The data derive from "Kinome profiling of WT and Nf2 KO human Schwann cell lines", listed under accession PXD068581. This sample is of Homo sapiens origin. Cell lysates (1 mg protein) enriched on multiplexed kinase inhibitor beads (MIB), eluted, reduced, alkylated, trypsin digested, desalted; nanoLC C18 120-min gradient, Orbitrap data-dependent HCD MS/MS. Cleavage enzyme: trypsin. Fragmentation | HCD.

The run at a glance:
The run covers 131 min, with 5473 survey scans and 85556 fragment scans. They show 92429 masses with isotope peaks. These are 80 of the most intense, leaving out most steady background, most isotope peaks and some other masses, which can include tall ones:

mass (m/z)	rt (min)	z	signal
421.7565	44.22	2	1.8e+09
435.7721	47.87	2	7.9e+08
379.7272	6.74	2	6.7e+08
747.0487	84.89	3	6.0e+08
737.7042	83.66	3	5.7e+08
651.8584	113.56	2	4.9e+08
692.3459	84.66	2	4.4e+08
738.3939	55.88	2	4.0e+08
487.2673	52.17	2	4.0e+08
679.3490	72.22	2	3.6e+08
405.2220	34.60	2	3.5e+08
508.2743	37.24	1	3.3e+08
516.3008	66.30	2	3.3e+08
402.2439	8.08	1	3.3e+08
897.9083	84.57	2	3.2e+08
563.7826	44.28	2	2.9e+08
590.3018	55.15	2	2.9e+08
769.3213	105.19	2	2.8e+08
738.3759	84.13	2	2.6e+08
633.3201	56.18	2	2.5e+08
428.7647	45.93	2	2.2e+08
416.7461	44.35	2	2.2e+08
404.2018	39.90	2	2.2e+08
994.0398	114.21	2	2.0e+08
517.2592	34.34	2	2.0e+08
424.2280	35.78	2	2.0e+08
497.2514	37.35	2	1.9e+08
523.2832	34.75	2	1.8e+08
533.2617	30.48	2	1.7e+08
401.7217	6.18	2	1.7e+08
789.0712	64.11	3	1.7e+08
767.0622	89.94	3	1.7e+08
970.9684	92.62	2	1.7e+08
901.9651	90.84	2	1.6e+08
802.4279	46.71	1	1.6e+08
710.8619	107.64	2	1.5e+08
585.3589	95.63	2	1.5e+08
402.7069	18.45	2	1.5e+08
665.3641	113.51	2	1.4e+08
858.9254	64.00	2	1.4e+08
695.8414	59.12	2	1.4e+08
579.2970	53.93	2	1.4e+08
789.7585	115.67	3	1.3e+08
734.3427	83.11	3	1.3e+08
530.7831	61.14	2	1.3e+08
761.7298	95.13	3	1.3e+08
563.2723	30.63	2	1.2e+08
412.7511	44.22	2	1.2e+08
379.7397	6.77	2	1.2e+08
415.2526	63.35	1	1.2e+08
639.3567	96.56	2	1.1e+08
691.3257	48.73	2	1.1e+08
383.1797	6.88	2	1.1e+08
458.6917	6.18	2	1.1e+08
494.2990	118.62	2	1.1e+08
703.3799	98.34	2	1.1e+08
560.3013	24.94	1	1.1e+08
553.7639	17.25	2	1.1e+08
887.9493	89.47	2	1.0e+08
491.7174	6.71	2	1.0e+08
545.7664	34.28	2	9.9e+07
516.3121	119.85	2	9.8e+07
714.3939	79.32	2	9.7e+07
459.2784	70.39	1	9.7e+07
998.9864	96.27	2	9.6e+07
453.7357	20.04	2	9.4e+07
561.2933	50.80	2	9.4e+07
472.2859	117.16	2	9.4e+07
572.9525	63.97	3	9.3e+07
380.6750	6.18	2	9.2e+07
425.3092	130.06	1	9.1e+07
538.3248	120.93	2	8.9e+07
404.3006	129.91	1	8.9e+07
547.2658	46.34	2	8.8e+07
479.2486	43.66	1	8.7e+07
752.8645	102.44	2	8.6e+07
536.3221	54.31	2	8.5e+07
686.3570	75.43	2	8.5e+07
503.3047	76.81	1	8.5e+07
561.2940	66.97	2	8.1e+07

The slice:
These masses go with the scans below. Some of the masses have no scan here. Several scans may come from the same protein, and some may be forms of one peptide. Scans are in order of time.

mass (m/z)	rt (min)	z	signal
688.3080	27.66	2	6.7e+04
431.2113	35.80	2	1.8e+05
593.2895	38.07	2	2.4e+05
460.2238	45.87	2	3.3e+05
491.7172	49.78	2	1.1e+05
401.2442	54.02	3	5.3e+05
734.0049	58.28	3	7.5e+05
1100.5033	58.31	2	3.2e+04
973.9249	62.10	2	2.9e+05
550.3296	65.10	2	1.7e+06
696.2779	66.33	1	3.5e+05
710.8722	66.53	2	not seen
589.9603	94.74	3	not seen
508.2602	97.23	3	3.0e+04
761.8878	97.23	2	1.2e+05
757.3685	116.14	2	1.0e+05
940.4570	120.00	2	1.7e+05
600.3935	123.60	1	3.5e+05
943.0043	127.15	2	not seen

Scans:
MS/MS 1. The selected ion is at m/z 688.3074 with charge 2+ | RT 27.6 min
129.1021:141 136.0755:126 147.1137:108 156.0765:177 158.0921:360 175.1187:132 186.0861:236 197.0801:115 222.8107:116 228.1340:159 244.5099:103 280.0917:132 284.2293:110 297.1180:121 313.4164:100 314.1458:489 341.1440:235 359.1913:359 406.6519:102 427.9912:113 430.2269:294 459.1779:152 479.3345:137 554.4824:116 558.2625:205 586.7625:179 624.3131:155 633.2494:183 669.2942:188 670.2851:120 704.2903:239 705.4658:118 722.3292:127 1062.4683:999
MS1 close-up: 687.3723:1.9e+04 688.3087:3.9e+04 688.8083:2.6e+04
Putative peptide: NAQPDQYEAPDK (very high, 99%)
Protein: Transportin-1 (TNPO1, Q92973)
Peak identities: 129.1021: y1-H2O; 136.0755: Y immonium; 147.1137: y1; 158.0921: a2; 186.0861: b2; 297.1180: b3-NH3; 314.1458: b3; 341.1440: int(QPD); 359.1913: y3; 430.2269: y4; 586.7625: y10-H2O 2+; 633.2494: int(PDQYE); 722.3292: y6; 1062.4683: y9

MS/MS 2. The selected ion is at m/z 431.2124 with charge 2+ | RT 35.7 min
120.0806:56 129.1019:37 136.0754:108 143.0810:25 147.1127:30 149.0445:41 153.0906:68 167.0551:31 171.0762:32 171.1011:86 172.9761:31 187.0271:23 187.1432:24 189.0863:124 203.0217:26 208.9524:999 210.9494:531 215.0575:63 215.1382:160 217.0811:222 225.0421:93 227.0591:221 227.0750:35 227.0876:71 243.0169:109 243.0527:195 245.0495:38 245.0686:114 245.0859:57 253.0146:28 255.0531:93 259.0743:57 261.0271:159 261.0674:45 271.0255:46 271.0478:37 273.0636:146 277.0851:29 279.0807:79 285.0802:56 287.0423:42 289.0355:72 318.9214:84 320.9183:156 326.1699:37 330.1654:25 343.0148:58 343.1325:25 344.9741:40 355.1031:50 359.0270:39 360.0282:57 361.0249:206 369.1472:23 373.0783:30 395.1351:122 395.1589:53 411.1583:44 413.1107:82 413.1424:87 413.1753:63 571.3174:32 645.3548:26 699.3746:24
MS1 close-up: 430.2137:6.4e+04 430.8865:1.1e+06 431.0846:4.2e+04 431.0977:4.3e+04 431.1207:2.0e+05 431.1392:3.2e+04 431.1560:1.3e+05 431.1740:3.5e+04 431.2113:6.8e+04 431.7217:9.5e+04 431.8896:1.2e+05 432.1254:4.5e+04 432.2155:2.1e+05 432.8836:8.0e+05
Putative peptide: no confident match

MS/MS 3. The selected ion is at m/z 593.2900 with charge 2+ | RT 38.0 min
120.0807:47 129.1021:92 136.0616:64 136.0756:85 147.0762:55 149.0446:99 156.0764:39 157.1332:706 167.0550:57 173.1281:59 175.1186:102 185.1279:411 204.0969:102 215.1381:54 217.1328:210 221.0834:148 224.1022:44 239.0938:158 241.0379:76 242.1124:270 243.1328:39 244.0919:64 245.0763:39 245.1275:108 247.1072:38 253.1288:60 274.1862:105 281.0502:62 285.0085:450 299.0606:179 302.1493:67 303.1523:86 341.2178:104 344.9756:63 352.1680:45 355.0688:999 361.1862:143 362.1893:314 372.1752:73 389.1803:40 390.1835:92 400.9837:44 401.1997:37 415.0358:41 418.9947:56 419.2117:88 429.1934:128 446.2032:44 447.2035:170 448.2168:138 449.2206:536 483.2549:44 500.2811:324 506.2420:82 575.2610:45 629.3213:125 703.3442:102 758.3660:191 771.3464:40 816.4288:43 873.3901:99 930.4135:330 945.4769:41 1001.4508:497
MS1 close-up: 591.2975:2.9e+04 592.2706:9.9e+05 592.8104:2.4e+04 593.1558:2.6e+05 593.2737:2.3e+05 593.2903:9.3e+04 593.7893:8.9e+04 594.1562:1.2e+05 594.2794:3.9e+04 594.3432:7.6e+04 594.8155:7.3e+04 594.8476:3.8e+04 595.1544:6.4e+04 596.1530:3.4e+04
Putative peptide: ALAGDEEPEVR (very high, 99%)
Protein: Transportin-1 (TNPO1, Q92973)
Peak identities: 157.1332: a2; 175.1186: y1; 185.1279: b2; 244.0919: int(AGD); 274.1862: y2; 483.2549: y4-NH3; 500.2811: y4; 629.3213: y5; 758.3660: y6; 873.3901: y7; 930.4135: y8; 1001.4508: y9

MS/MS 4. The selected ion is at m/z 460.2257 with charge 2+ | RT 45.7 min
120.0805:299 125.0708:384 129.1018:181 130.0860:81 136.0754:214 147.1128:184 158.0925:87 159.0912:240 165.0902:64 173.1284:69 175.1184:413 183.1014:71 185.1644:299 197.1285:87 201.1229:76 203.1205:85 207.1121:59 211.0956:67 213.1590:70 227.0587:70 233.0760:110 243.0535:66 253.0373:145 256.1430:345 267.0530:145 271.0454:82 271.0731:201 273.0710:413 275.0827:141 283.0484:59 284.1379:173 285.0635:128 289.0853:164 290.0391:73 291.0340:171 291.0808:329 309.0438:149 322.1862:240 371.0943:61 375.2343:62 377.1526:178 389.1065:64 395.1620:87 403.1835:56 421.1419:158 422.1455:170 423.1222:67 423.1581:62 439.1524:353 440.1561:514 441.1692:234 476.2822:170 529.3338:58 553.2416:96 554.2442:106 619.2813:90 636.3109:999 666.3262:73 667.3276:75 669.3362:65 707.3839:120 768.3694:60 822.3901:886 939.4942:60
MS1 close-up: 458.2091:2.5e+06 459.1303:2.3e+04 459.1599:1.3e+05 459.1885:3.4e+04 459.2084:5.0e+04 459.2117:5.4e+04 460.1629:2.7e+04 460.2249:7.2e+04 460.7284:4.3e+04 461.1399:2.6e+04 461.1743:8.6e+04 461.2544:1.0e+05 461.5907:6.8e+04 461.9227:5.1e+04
Putative peptide: PWC[+57.0215]TSLR (very high, 99%)
Protein: Transportin-1 (TNPO1, Q92973) (or a close relative)
Peak identities: 158.0925: y1-NH3; 159.0912: W immonium; 175.1184: y1; 256.1430: a2; 284.1379: b2; 375.2343: y3; 403.1835: y6-NH3 2+; 476.2822: y4; 619.2813: y5-NH3; 636.3109: y5; 822.3901: y6

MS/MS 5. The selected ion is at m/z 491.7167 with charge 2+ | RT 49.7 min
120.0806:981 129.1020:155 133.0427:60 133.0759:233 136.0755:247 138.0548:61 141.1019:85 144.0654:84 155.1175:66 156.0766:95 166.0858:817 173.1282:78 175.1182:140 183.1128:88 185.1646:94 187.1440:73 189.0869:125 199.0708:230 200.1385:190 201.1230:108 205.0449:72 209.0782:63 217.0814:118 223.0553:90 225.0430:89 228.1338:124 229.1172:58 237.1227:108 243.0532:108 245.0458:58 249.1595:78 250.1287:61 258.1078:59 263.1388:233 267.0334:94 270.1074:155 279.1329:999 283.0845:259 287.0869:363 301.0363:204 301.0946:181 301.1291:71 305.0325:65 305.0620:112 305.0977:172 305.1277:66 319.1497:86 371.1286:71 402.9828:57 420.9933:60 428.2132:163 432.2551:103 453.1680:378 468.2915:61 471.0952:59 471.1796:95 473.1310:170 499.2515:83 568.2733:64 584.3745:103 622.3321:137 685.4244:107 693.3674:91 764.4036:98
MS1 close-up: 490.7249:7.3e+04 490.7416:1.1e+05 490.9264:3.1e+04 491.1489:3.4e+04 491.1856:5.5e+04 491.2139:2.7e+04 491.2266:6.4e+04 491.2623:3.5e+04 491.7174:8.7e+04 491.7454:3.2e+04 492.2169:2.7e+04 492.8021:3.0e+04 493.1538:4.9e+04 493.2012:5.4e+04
Putative peptide: VQEAAC[+57.0215]SAF (very high, 99%)
Protein: Transportin-1 (TNPO1, Q92973) (or a close relative)
Peak identities: 120.0806: F immonium; 133.0427: C(cam) immonium; 166.0858: y1; 200.1385: a2; 228.1338: b2; 237.1227: y2; 428.2132: b4; 499.2515: b5

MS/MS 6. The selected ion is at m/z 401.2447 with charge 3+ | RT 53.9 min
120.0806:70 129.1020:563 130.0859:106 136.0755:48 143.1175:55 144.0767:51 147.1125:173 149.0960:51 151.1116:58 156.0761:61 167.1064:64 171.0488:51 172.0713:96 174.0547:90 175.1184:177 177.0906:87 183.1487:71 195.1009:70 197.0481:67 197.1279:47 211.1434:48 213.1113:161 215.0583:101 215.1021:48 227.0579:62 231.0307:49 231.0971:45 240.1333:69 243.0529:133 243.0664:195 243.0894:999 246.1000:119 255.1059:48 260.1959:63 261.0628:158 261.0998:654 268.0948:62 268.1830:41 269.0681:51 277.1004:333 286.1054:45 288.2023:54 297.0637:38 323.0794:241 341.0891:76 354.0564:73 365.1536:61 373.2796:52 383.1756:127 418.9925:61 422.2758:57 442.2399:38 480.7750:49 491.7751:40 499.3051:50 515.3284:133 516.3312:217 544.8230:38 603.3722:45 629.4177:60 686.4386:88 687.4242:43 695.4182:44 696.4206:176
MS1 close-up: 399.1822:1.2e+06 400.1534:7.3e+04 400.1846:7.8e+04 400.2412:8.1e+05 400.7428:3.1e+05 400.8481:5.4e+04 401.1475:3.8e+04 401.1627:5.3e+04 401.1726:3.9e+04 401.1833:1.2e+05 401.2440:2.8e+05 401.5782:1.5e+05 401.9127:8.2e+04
Putative peptide: LKPLM[+15.9949]TELLK (high, 90%)
Protein: Transportin-1 (TNPO1, Q92973) (or a close relative)
Peak identities: 129.1020: y1-H2O; 130.0859: y1-NH3; 147.1125: y1; 260.1959: y2; 373.2796: y3; 480.7750: y8 2+; 544.8230: y9 2+; 603.3722: y5

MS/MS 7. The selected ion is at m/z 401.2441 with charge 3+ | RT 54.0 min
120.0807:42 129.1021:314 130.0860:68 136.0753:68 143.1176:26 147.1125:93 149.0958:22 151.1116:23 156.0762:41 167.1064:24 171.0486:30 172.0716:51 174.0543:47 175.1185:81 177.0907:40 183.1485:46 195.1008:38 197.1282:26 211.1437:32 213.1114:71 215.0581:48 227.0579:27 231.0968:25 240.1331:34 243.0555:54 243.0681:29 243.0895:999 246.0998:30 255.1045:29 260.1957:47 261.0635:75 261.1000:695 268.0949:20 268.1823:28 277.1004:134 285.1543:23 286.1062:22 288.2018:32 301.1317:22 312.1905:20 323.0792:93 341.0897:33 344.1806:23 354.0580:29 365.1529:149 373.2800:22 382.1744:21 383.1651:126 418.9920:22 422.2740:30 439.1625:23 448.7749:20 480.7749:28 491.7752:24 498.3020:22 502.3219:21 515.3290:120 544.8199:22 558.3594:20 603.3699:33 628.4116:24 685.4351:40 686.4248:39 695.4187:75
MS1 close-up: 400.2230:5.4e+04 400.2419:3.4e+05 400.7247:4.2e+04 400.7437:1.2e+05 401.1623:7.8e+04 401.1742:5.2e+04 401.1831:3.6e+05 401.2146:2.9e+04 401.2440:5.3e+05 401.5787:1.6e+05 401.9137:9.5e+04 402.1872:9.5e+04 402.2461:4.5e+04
Same precursor as scan 6 and at about the same time. Recurring here: scan 6's y1, y2, y3, y5, y8 2+ and y9 2+.
Putative peptide: LKPLM[+15.9949]TELLK (high, 90%)
Protein: Transportin-1 (TNPO1, Q92973) (or a close relative)
Peak identities: 129.1021: y1-H2O; 130.0860: y1-NH3; 147.1125: y1; 260.1957: y2; 373.2800: y3; 448.7749: y8-CH4SO 2+; 480.7749: y8 2+; 502.3219: y4; 544.8199: y9 2+; 603.3699: y5

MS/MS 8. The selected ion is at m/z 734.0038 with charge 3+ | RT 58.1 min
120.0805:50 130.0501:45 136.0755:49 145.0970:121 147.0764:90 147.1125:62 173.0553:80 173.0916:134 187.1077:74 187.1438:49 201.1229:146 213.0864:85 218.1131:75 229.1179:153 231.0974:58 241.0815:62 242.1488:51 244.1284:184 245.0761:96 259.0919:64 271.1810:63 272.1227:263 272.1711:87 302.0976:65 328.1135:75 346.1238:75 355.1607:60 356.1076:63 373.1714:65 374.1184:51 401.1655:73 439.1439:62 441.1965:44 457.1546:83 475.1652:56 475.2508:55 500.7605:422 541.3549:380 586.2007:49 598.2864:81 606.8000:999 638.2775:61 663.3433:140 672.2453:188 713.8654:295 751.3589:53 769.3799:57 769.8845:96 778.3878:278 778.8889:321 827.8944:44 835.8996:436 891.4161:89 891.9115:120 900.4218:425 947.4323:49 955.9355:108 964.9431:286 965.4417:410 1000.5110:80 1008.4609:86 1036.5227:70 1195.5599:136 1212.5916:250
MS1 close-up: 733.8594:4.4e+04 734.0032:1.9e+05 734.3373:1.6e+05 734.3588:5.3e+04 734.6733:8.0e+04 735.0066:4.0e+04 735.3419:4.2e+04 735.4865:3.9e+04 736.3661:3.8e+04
Putative peptide: GDVEEDETIPDSEQDIRPR (very high, 99%)
Protein: Transportin-1 (TNPO1, Q92973)
Peak identities: 173.0553: b2; 201.1229: int(VE-CO); 213.0864: int(PD); 229.1179: int(VE); 231.0974: int(ET); 241.0815: int(EE-H2O); 244.1284: a3; 245.0761: int(ED); 259.0919: int(EE); 271.1810: y4 2+; 272.1227: b3; 272.1711: y2; 328.1135: int(DET-H2O); 346.1238: int(DET); 356.1076: int(EED-H2O); 373.1714: a4; 374.1184: int(EED); 401.1655: b4; 475.1652: int(EDET); 500.7605: y8 2+; 541.3549: y4; 598.2864: y10-NH3 2+; 606.8000: y10 2+; 663.3433: y11 2+; 672.2453: int(PDSEQD); 713.8654: y12 2+; 769.3799: y13-H2O 2+; 769.8845: y13-H2O 2+ M+1; 778.3878: y13 2+; 778.8889: y13 2+ M+1; 835.8996: y14 2+; 891.4161: y15-H2O 2+; 891.9115: y15-NH3 2+; 900.4218: y15 2+; 955.9355: y16-H2O 2+; 964.9431: y16 2+; 965.4417: y16 2+ M+1; 1000.5110: y8; 1195.5599: y10-NH3; 1212.5916: y10

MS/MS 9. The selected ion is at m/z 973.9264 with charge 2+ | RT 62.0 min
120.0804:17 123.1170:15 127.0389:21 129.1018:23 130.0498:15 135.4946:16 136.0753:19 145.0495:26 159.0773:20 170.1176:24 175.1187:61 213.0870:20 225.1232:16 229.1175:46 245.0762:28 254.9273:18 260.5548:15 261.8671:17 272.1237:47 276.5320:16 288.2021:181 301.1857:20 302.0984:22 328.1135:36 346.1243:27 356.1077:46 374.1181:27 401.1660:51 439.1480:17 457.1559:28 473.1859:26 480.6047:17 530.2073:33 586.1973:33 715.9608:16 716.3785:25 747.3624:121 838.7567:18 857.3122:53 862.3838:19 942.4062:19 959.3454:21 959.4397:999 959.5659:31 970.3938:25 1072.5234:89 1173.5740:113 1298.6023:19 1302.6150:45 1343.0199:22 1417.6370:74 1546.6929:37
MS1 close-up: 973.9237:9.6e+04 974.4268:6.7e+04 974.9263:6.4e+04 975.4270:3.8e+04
Against scan 8, this peptide measures about 253.15 Da lighter. Recurring here: scan 8's b3 and b4. Moved by the same mass: scan 8's y4 to 288.2021 (y2 here), y8 to 747.3624 (y6 here), y10 to 959.4397 (y8 here).
Putative peptide: GDVEEDETIPDSEQDIR (very high, 99%)
Protein: Transportin-1 (TNPO1, Q92973)
Peak identities: 175.1187: y1; 213.0870: int(PD); 229.1175: int(VE); 245.0762: int(ED); 272.1237: b3; 288.2021: y2; 328.1135: int(DET-H2O); 346.1243: int(DET); 356.1077: int(EED-H2O); 374.1181: int(EED); 401.1660: b4; 473.1859: int(DVEE); 530.2073: b5; 747.3624: y6; 857.3122: b8-H2O; 862.3838: y7; 942.4062: y8-NH3; 959.4397: y8; 970.3938: b9-H2O; 1072.5234: y9; 1173.5740: y10; 1302.6150: y11; 1417.6370: y12; 1546.6929: y13

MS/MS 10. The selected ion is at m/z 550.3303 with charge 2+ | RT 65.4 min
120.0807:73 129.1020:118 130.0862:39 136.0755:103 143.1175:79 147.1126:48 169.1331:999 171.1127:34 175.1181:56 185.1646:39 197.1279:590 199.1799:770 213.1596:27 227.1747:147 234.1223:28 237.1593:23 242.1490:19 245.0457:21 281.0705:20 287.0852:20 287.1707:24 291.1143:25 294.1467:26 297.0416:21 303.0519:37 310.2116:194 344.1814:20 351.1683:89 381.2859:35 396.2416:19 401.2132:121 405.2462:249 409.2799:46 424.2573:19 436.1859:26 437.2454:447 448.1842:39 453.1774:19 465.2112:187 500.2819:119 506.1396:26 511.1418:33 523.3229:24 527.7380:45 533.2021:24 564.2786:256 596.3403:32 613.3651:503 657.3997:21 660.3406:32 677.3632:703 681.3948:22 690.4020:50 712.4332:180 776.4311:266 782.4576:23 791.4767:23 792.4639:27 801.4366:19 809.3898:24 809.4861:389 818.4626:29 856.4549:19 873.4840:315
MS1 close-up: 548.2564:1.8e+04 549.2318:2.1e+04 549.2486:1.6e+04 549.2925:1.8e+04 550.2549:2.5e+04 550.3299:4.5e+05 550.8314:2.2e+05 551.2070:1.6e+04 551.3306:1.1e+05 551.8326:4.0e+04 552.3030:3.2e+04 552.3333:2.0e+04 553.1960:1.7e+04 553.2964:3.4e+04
Putative peptide: LIPVLVNGM[+15.9949]K (very high, 99%)
Protein: Transportin-1 (TNPO1, Q92973)
Peak identities: 129.1020: y1-H2O; 130.0862: y1-NH3; 147.1126: y1; 169.1331: int(PV-CO); 185.1646: int(VL-CO); 197.1279: int(PV); 199.1799: a2; 213.1596: int(VL); 227.1747: b2; 287.1707: y3-CH4SO; 294.1467: y2; 310.2116: int(IPV); 351.1683: y3; 401.2132: y4-CH4SO; 405.2462: y8-CH4SO 2+; 409.2799: int(PVLV); 437.2454: y8 2+; 448.1842: y4-NH3; 465.2112: y4; 500.2819: y5-CH4SO; 523.3229: int(PVLVN); 564.2786: y5; 613.3651: y6-CH4SO; 660.3406: y6-NH3; 677.3632: y6; 712.4332: y7-CH4SO; 776.4311: y7; 809.4861: y8-CH4SO; 856.4549: y8-NH3; 873.4840: y8

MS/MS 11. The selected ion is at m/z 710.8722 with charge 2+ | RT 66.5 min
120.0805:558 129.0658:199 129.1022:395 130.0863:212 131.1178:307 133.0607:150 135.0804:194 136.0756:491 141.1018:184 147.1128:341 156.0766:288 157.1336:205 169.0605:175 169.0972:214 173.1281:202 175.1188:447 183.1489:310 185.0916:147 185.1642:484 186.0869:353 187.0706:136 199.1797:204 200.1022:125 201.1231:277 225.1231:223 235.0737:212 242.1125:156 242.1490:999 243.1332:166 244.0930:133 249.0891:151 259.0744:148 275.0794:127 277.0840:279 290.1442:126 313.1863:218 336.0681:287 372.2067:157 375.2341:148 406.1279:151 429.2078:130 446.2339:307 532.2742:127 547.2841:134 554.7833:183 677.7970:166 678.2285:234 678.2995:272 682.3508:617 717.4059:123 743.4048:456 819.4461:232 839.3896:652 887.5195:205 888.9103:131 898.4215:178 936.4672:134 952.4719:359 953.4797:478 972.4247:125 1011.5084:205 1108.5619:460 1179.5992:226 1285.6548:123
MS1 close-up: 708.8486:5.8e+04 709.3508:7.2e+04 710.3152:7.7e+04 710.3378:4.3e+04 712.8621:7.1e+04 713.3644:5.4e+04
Putative peptide: LQAPLSEPTLSQH (very high, 99%)
Protein: Transmembrane protein 214 (TMEM214, Q6NUQ4)
Peak identities: 156.0766: y1; 225.1231: b2-NH3; 242.1490: b2; 313.1863: b3; 554.7833: y10 2+; 682.3508: y6; 898.4215: y8; 1011.5084: y9; 1108.5619: y10; 1179.5992: y11

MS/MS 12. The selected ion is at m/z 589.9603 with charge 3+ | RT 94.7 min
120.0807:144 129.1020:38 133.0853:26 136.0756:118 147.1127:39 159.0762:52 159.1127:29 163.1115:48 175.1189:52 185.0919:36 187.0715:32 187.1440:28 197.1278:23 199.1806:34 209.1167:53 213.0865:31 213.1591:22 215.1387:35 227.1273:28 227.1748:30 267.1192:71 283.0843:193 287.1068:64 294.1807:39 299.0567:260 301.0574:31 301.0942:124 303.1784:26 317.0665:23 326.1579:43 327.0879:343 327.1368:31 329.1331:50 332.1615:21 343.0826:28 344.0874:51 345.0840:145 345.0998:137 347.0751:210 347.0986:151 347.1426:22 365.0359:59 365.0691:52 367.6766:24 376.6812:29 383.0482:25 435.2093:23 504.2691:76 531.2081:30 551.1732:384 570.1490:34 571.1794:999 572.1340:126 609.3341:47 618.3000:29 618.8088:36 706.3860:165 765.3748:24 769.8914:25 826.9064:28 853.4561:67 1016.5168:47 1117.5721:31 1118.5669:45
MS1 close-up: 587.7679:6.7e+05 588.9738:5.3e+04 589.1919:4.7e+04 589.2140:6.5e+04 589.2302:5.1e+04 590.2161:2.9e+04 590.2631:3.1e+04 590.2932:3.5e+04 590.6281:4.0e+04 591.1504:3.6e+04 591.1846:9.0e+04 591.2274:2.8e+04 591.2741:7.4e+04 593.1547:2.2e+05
Putative peptide: PDSTLHTYFPSFLSR (high, 90%)
Protein: Transmembrane protein 214 (TMEM214, Q6NUQ4)
Peak identities: 120.0807: F immonium; 136.0756: Y immonium; 175.1189: y1; 185.0919: a2; 213.0865: b2; 326.1579: b6 2+; 367.6766: b7-H2O 2+; 376.6812: b7 2+; 609.3341: y5; 618.8088: y10-H2O 2+; 706.3860: y6; 769.8914: y13-NH3 2+; 826.9064: y14-H2O 2+; 853.4561: y7; 1016.5168: y8; 1117.5721: y9

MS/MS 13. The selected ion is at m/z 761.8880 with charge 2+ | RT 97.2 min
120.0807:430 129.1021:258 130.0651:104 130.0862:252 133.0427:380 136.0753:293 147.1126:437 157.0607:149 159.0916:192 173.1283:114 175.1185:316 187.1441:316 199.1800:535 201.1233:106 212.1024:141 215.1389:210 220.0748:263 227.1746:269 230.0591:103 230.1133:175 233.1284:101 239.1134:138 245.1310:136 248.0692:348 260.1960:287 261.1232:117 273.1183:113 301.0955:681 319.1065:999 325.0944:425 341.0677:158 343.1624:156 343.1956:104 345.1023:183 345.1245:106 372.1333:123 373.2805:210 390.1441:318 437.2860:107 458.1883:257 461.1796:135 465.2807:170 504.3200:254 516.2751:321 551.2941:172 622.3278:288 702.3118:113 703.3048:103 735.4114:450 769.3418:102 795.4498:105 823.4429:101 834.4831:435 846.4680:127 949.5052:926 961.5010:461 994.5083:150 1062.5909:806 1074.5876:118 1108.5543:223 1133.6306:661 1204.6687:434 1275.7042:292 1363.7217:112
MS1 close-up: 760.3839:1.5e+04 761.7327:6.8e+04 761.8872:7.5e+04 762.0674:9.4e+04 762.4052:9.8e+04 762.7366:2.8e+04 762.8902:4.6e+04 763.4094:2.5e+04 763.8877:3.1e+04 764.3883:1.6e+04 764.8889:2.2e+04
Putative peptide: C[+57.0215]SAAALDVLANVYR (very high, 99%)
Protein: Transportin-1 (TNPO1, Q92973)
Peak identities: 133.0427: a1; 136.0753: Y immonium; 175.1185: y1; 212.1024: int(SAA-H2O); 220.0748: a2; 230.0591: b2-H2O; 230.1133: int(SAA); 248.0692: b2; 301.0955: b3-H2O; 319.1065: b3; 372.1333: b4-H2O; 390.1441: b4; 461.1796: b5; 551.2941: y4; 622.3278: y5; 735.4114: y6; 834.4831: y7; 949.5052: y8; 1062.5909: y9; 1133.6306: y10; 1204.6687: y11; 1275.7042: y12
Likely also present: IITHPNFNGNTLDNDIMLIK [z=3] - 147.1126: y1; 227.1746: b2; 260.1960: y2; 373.2805: y3; 465.2807: b4; 504.3200: y4; 823.4429: b7; 846.4680: y7; 961.5010: y8; 994.5083: b9; 1074.5876: y9; 1108.5543: b10

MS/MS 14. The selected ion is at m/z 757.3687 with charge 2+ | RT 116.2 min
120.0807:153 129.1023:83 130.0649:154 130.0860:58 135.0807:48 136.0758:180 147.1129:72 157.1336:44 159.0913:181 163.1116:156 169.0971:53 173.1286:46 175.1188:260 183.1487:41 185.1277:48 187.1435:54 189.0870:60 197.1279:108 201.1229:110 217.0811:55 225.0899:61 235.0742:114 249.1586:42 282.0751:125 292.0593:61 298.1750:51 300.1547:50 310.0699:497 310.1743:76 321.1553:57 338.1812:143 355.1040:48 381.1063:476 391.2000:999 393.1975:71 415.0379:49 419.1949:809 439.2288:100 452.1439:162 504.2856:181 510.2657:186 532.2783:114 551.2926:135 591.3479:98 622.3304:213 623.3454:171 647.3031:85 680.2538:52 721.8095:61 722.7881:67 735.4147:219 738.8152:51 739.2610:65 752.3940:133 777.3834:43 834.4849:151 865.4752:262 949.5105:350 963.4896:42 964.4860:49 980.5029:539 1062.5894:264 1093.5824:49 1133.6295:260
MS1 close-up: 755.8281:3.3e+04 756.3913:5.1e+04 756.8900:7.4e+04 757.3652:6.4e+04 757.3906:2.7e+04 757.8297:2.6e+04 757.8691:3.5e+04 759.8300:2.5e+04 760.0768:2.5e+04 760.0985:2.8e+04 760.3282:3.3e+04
Relative to scan 13, the neutral mass is about 9.04 Da lighter. Recurring here: that scan's y1, y4, y5, y6, y7, y8, y9 and y10. Shifted by that mass: scan 13's b3 to 310.0699, b4 to 381.1063, b5 to 452.1439.
Putative peptide: C[+47.9847]SAAALDVLANVYR (high, 85%)
Protein: Transportin-1 (TNPO1, Q92973)
Peak identities: 136.0758: Y immonium; 175.1188: y1; 282.0751: a3; 292.0593: b3-H2O; 300.1547: int(ALD); 310.0699: b3; 321.1553: y2-NH3; 338.1812: y2; 381.1063: b4; 452.1439: b5; 551.2926: y4; 622.3304: y5; 680.2538: b7; 735.4147: y6; 834.4849: y7; 949.5105: y8; 1062.5894: y9; 1133.6295: y10

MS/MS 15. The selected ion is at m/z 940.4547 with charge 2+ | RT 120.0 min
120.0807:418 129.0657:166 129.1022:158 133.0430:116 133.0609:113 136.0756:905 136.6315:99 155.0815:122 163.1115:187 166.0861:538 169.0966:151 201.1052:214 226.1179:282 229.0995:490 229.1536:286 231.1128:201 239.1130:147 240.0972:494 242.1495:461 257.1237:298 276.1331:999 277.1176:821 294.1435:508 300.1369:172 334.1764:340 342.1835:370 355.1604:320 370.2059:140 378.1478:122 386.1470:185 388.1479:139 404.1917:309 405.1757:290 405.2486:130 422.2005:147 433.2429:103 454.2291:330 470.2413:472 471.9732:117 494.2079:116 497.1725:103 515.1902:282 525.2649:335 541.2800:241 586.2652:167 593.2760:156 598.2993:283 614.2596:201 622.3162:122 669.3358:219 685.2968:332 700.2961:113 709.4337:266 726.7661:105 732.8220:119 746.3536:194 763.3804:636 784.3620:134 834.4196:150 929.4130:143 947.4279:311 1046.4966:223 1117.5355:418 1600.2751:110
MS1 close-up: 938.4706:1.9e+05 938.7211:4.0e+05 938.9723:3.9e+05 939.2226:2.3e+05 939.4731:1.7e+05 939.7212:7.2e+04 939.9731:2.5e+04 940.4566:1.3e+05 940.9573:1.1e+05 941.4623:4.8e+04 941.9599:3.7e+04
Putative peptide: LGYVC[+57.0215]PQEVAPMLQQF (very high, 99%)
Protein: Transportin-1 (TNPO1, Q92973) (or a close relative)
Peak identities: 120.0807: F immonium; 133.0430: C(cam) immonium; 136.0756: Y immonium; 166.0861: y1; 276.1331: y2-H2O; 277.1176: y2-NH3; 294.1435: y2; 300.1369: int(APM); 334.1764: b3; 342.1835: int(PML); 355.1604: int(PQE); 370.2059: int(LQQ); 386.1470: int(C[+57.0215]PQ); 404.1917: y3-H2O; 405.1757: y3-NH3; 405.2486: a4; 422.2005: y3; 433.2429: b4; 454.2291: int(PQEV); 470.2413: int(PMLQ); 515.1902: int(C[+57.0215]PQE); 525.2649: int(PQEVA); 593.2760: b5; 598.2993: int(PMLQQ); 622.3162: int(PQEVAP); 746.3536: y6-NH3; 763.3804: y6; 834.4196: y7; 929.4130: b8-H2O; 947.4279: b8; 1046.4966: b9; 1117.5355: b10

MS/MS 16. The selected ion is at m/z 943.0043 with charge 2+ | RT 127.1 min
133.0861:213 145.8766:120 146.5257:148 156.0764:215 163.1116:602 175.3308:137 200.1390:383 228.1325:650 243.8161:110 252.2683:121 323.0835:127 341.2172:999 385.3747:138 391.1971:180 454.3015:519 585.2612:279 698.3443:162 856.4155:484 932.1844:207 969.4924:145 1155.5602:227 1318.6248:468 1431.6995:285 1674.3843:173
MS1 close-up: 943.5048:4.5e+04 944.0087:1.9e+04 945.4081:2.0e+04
Putative peptide: NLLILYDAIGTLADSVGH (very high, 99%)
Protein: Transportin-1 (TNPO1, Q92973) (or a close relative)
Peak identities: 156.0764: y1; 200.1390: a2; 228.1325: b2; 341.2172: b3; 454.3015: b4; 585.2612: y6; 698.3443: y7; 856.4155: y9; 969.4924: y10; 1155.5602: y12; 1318.6248: y13; 1431.6995: y14

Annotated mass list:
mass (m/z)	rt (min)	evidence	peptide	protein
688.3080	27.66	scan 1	NAQPDQYEAPDK	TNPO1
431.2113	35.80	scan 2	no label	-
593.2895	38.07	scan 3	ALAGDEEPEVR	TNPO1
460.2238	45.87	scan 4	PWC[+57.0215]TSLR	TNPO1 (or a close relative)
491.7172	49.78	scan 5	VQEAAC[+57.0215]SAF	TNPO1 (or a close relative)
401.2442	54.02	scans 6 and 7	LKPLM[+15.9949]TELLK	TNPO1 (or a close relative)
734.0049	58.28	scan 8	GDVEEDETIPDSEQDIRPR	TNPO1
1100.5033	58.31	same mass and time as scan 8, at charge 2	GDVEEDETIPDSEQDIRPR	TNPO1
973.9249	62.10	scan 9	GDVEEDETIPDSEQDIR	TNPO1
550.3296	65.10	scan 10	LIPVLVNGM[+15.9949]K	TNPO1
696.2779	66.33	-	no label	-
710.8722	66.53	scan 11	LQAPLSEPTLSQH	TMEM214
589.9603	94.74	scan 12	PDSTLHTYFPSFLSR	TMEM214
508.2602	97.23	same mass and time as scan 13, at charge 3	C[+57.0215]SAAALDVLANVYR	TNPO1
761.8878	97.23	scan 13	C[+57.0215]SAAALDVLANVYR	TNPO1
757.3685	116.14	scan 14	C[+47.9847]SAAALDVLANVYR	TNPO1
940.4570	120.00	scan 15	LGYVC[+57.0215]PQEVAPMLQQF	TNPO1 (or a close relative)
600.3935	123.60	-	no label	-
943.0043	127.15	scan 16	NLLILYDAIGTLADSVGH	TNPO1 (or a close relative)

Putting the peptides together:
- Scans 1, 3, 4, 5, 6, 7, 8, 9, 10, 13, 14, 15 and 16: 11 peptides of Transportin-1 (TNPO1, Q92973). These scans cover residues 230-240, 308-317, 328-346, 386-399, 486-495, 504-512, 545-562, 635-646, 786-801 and 804-810 of its 898 residues. 5 of the peptides could also come from a close relative.
- Scans 11 and 12: 2 peptides of Transmembrane protein 214 (TMEM214, Q6NUQ4). These scans cover residues 153-165 and 358-372 of its 689 residues.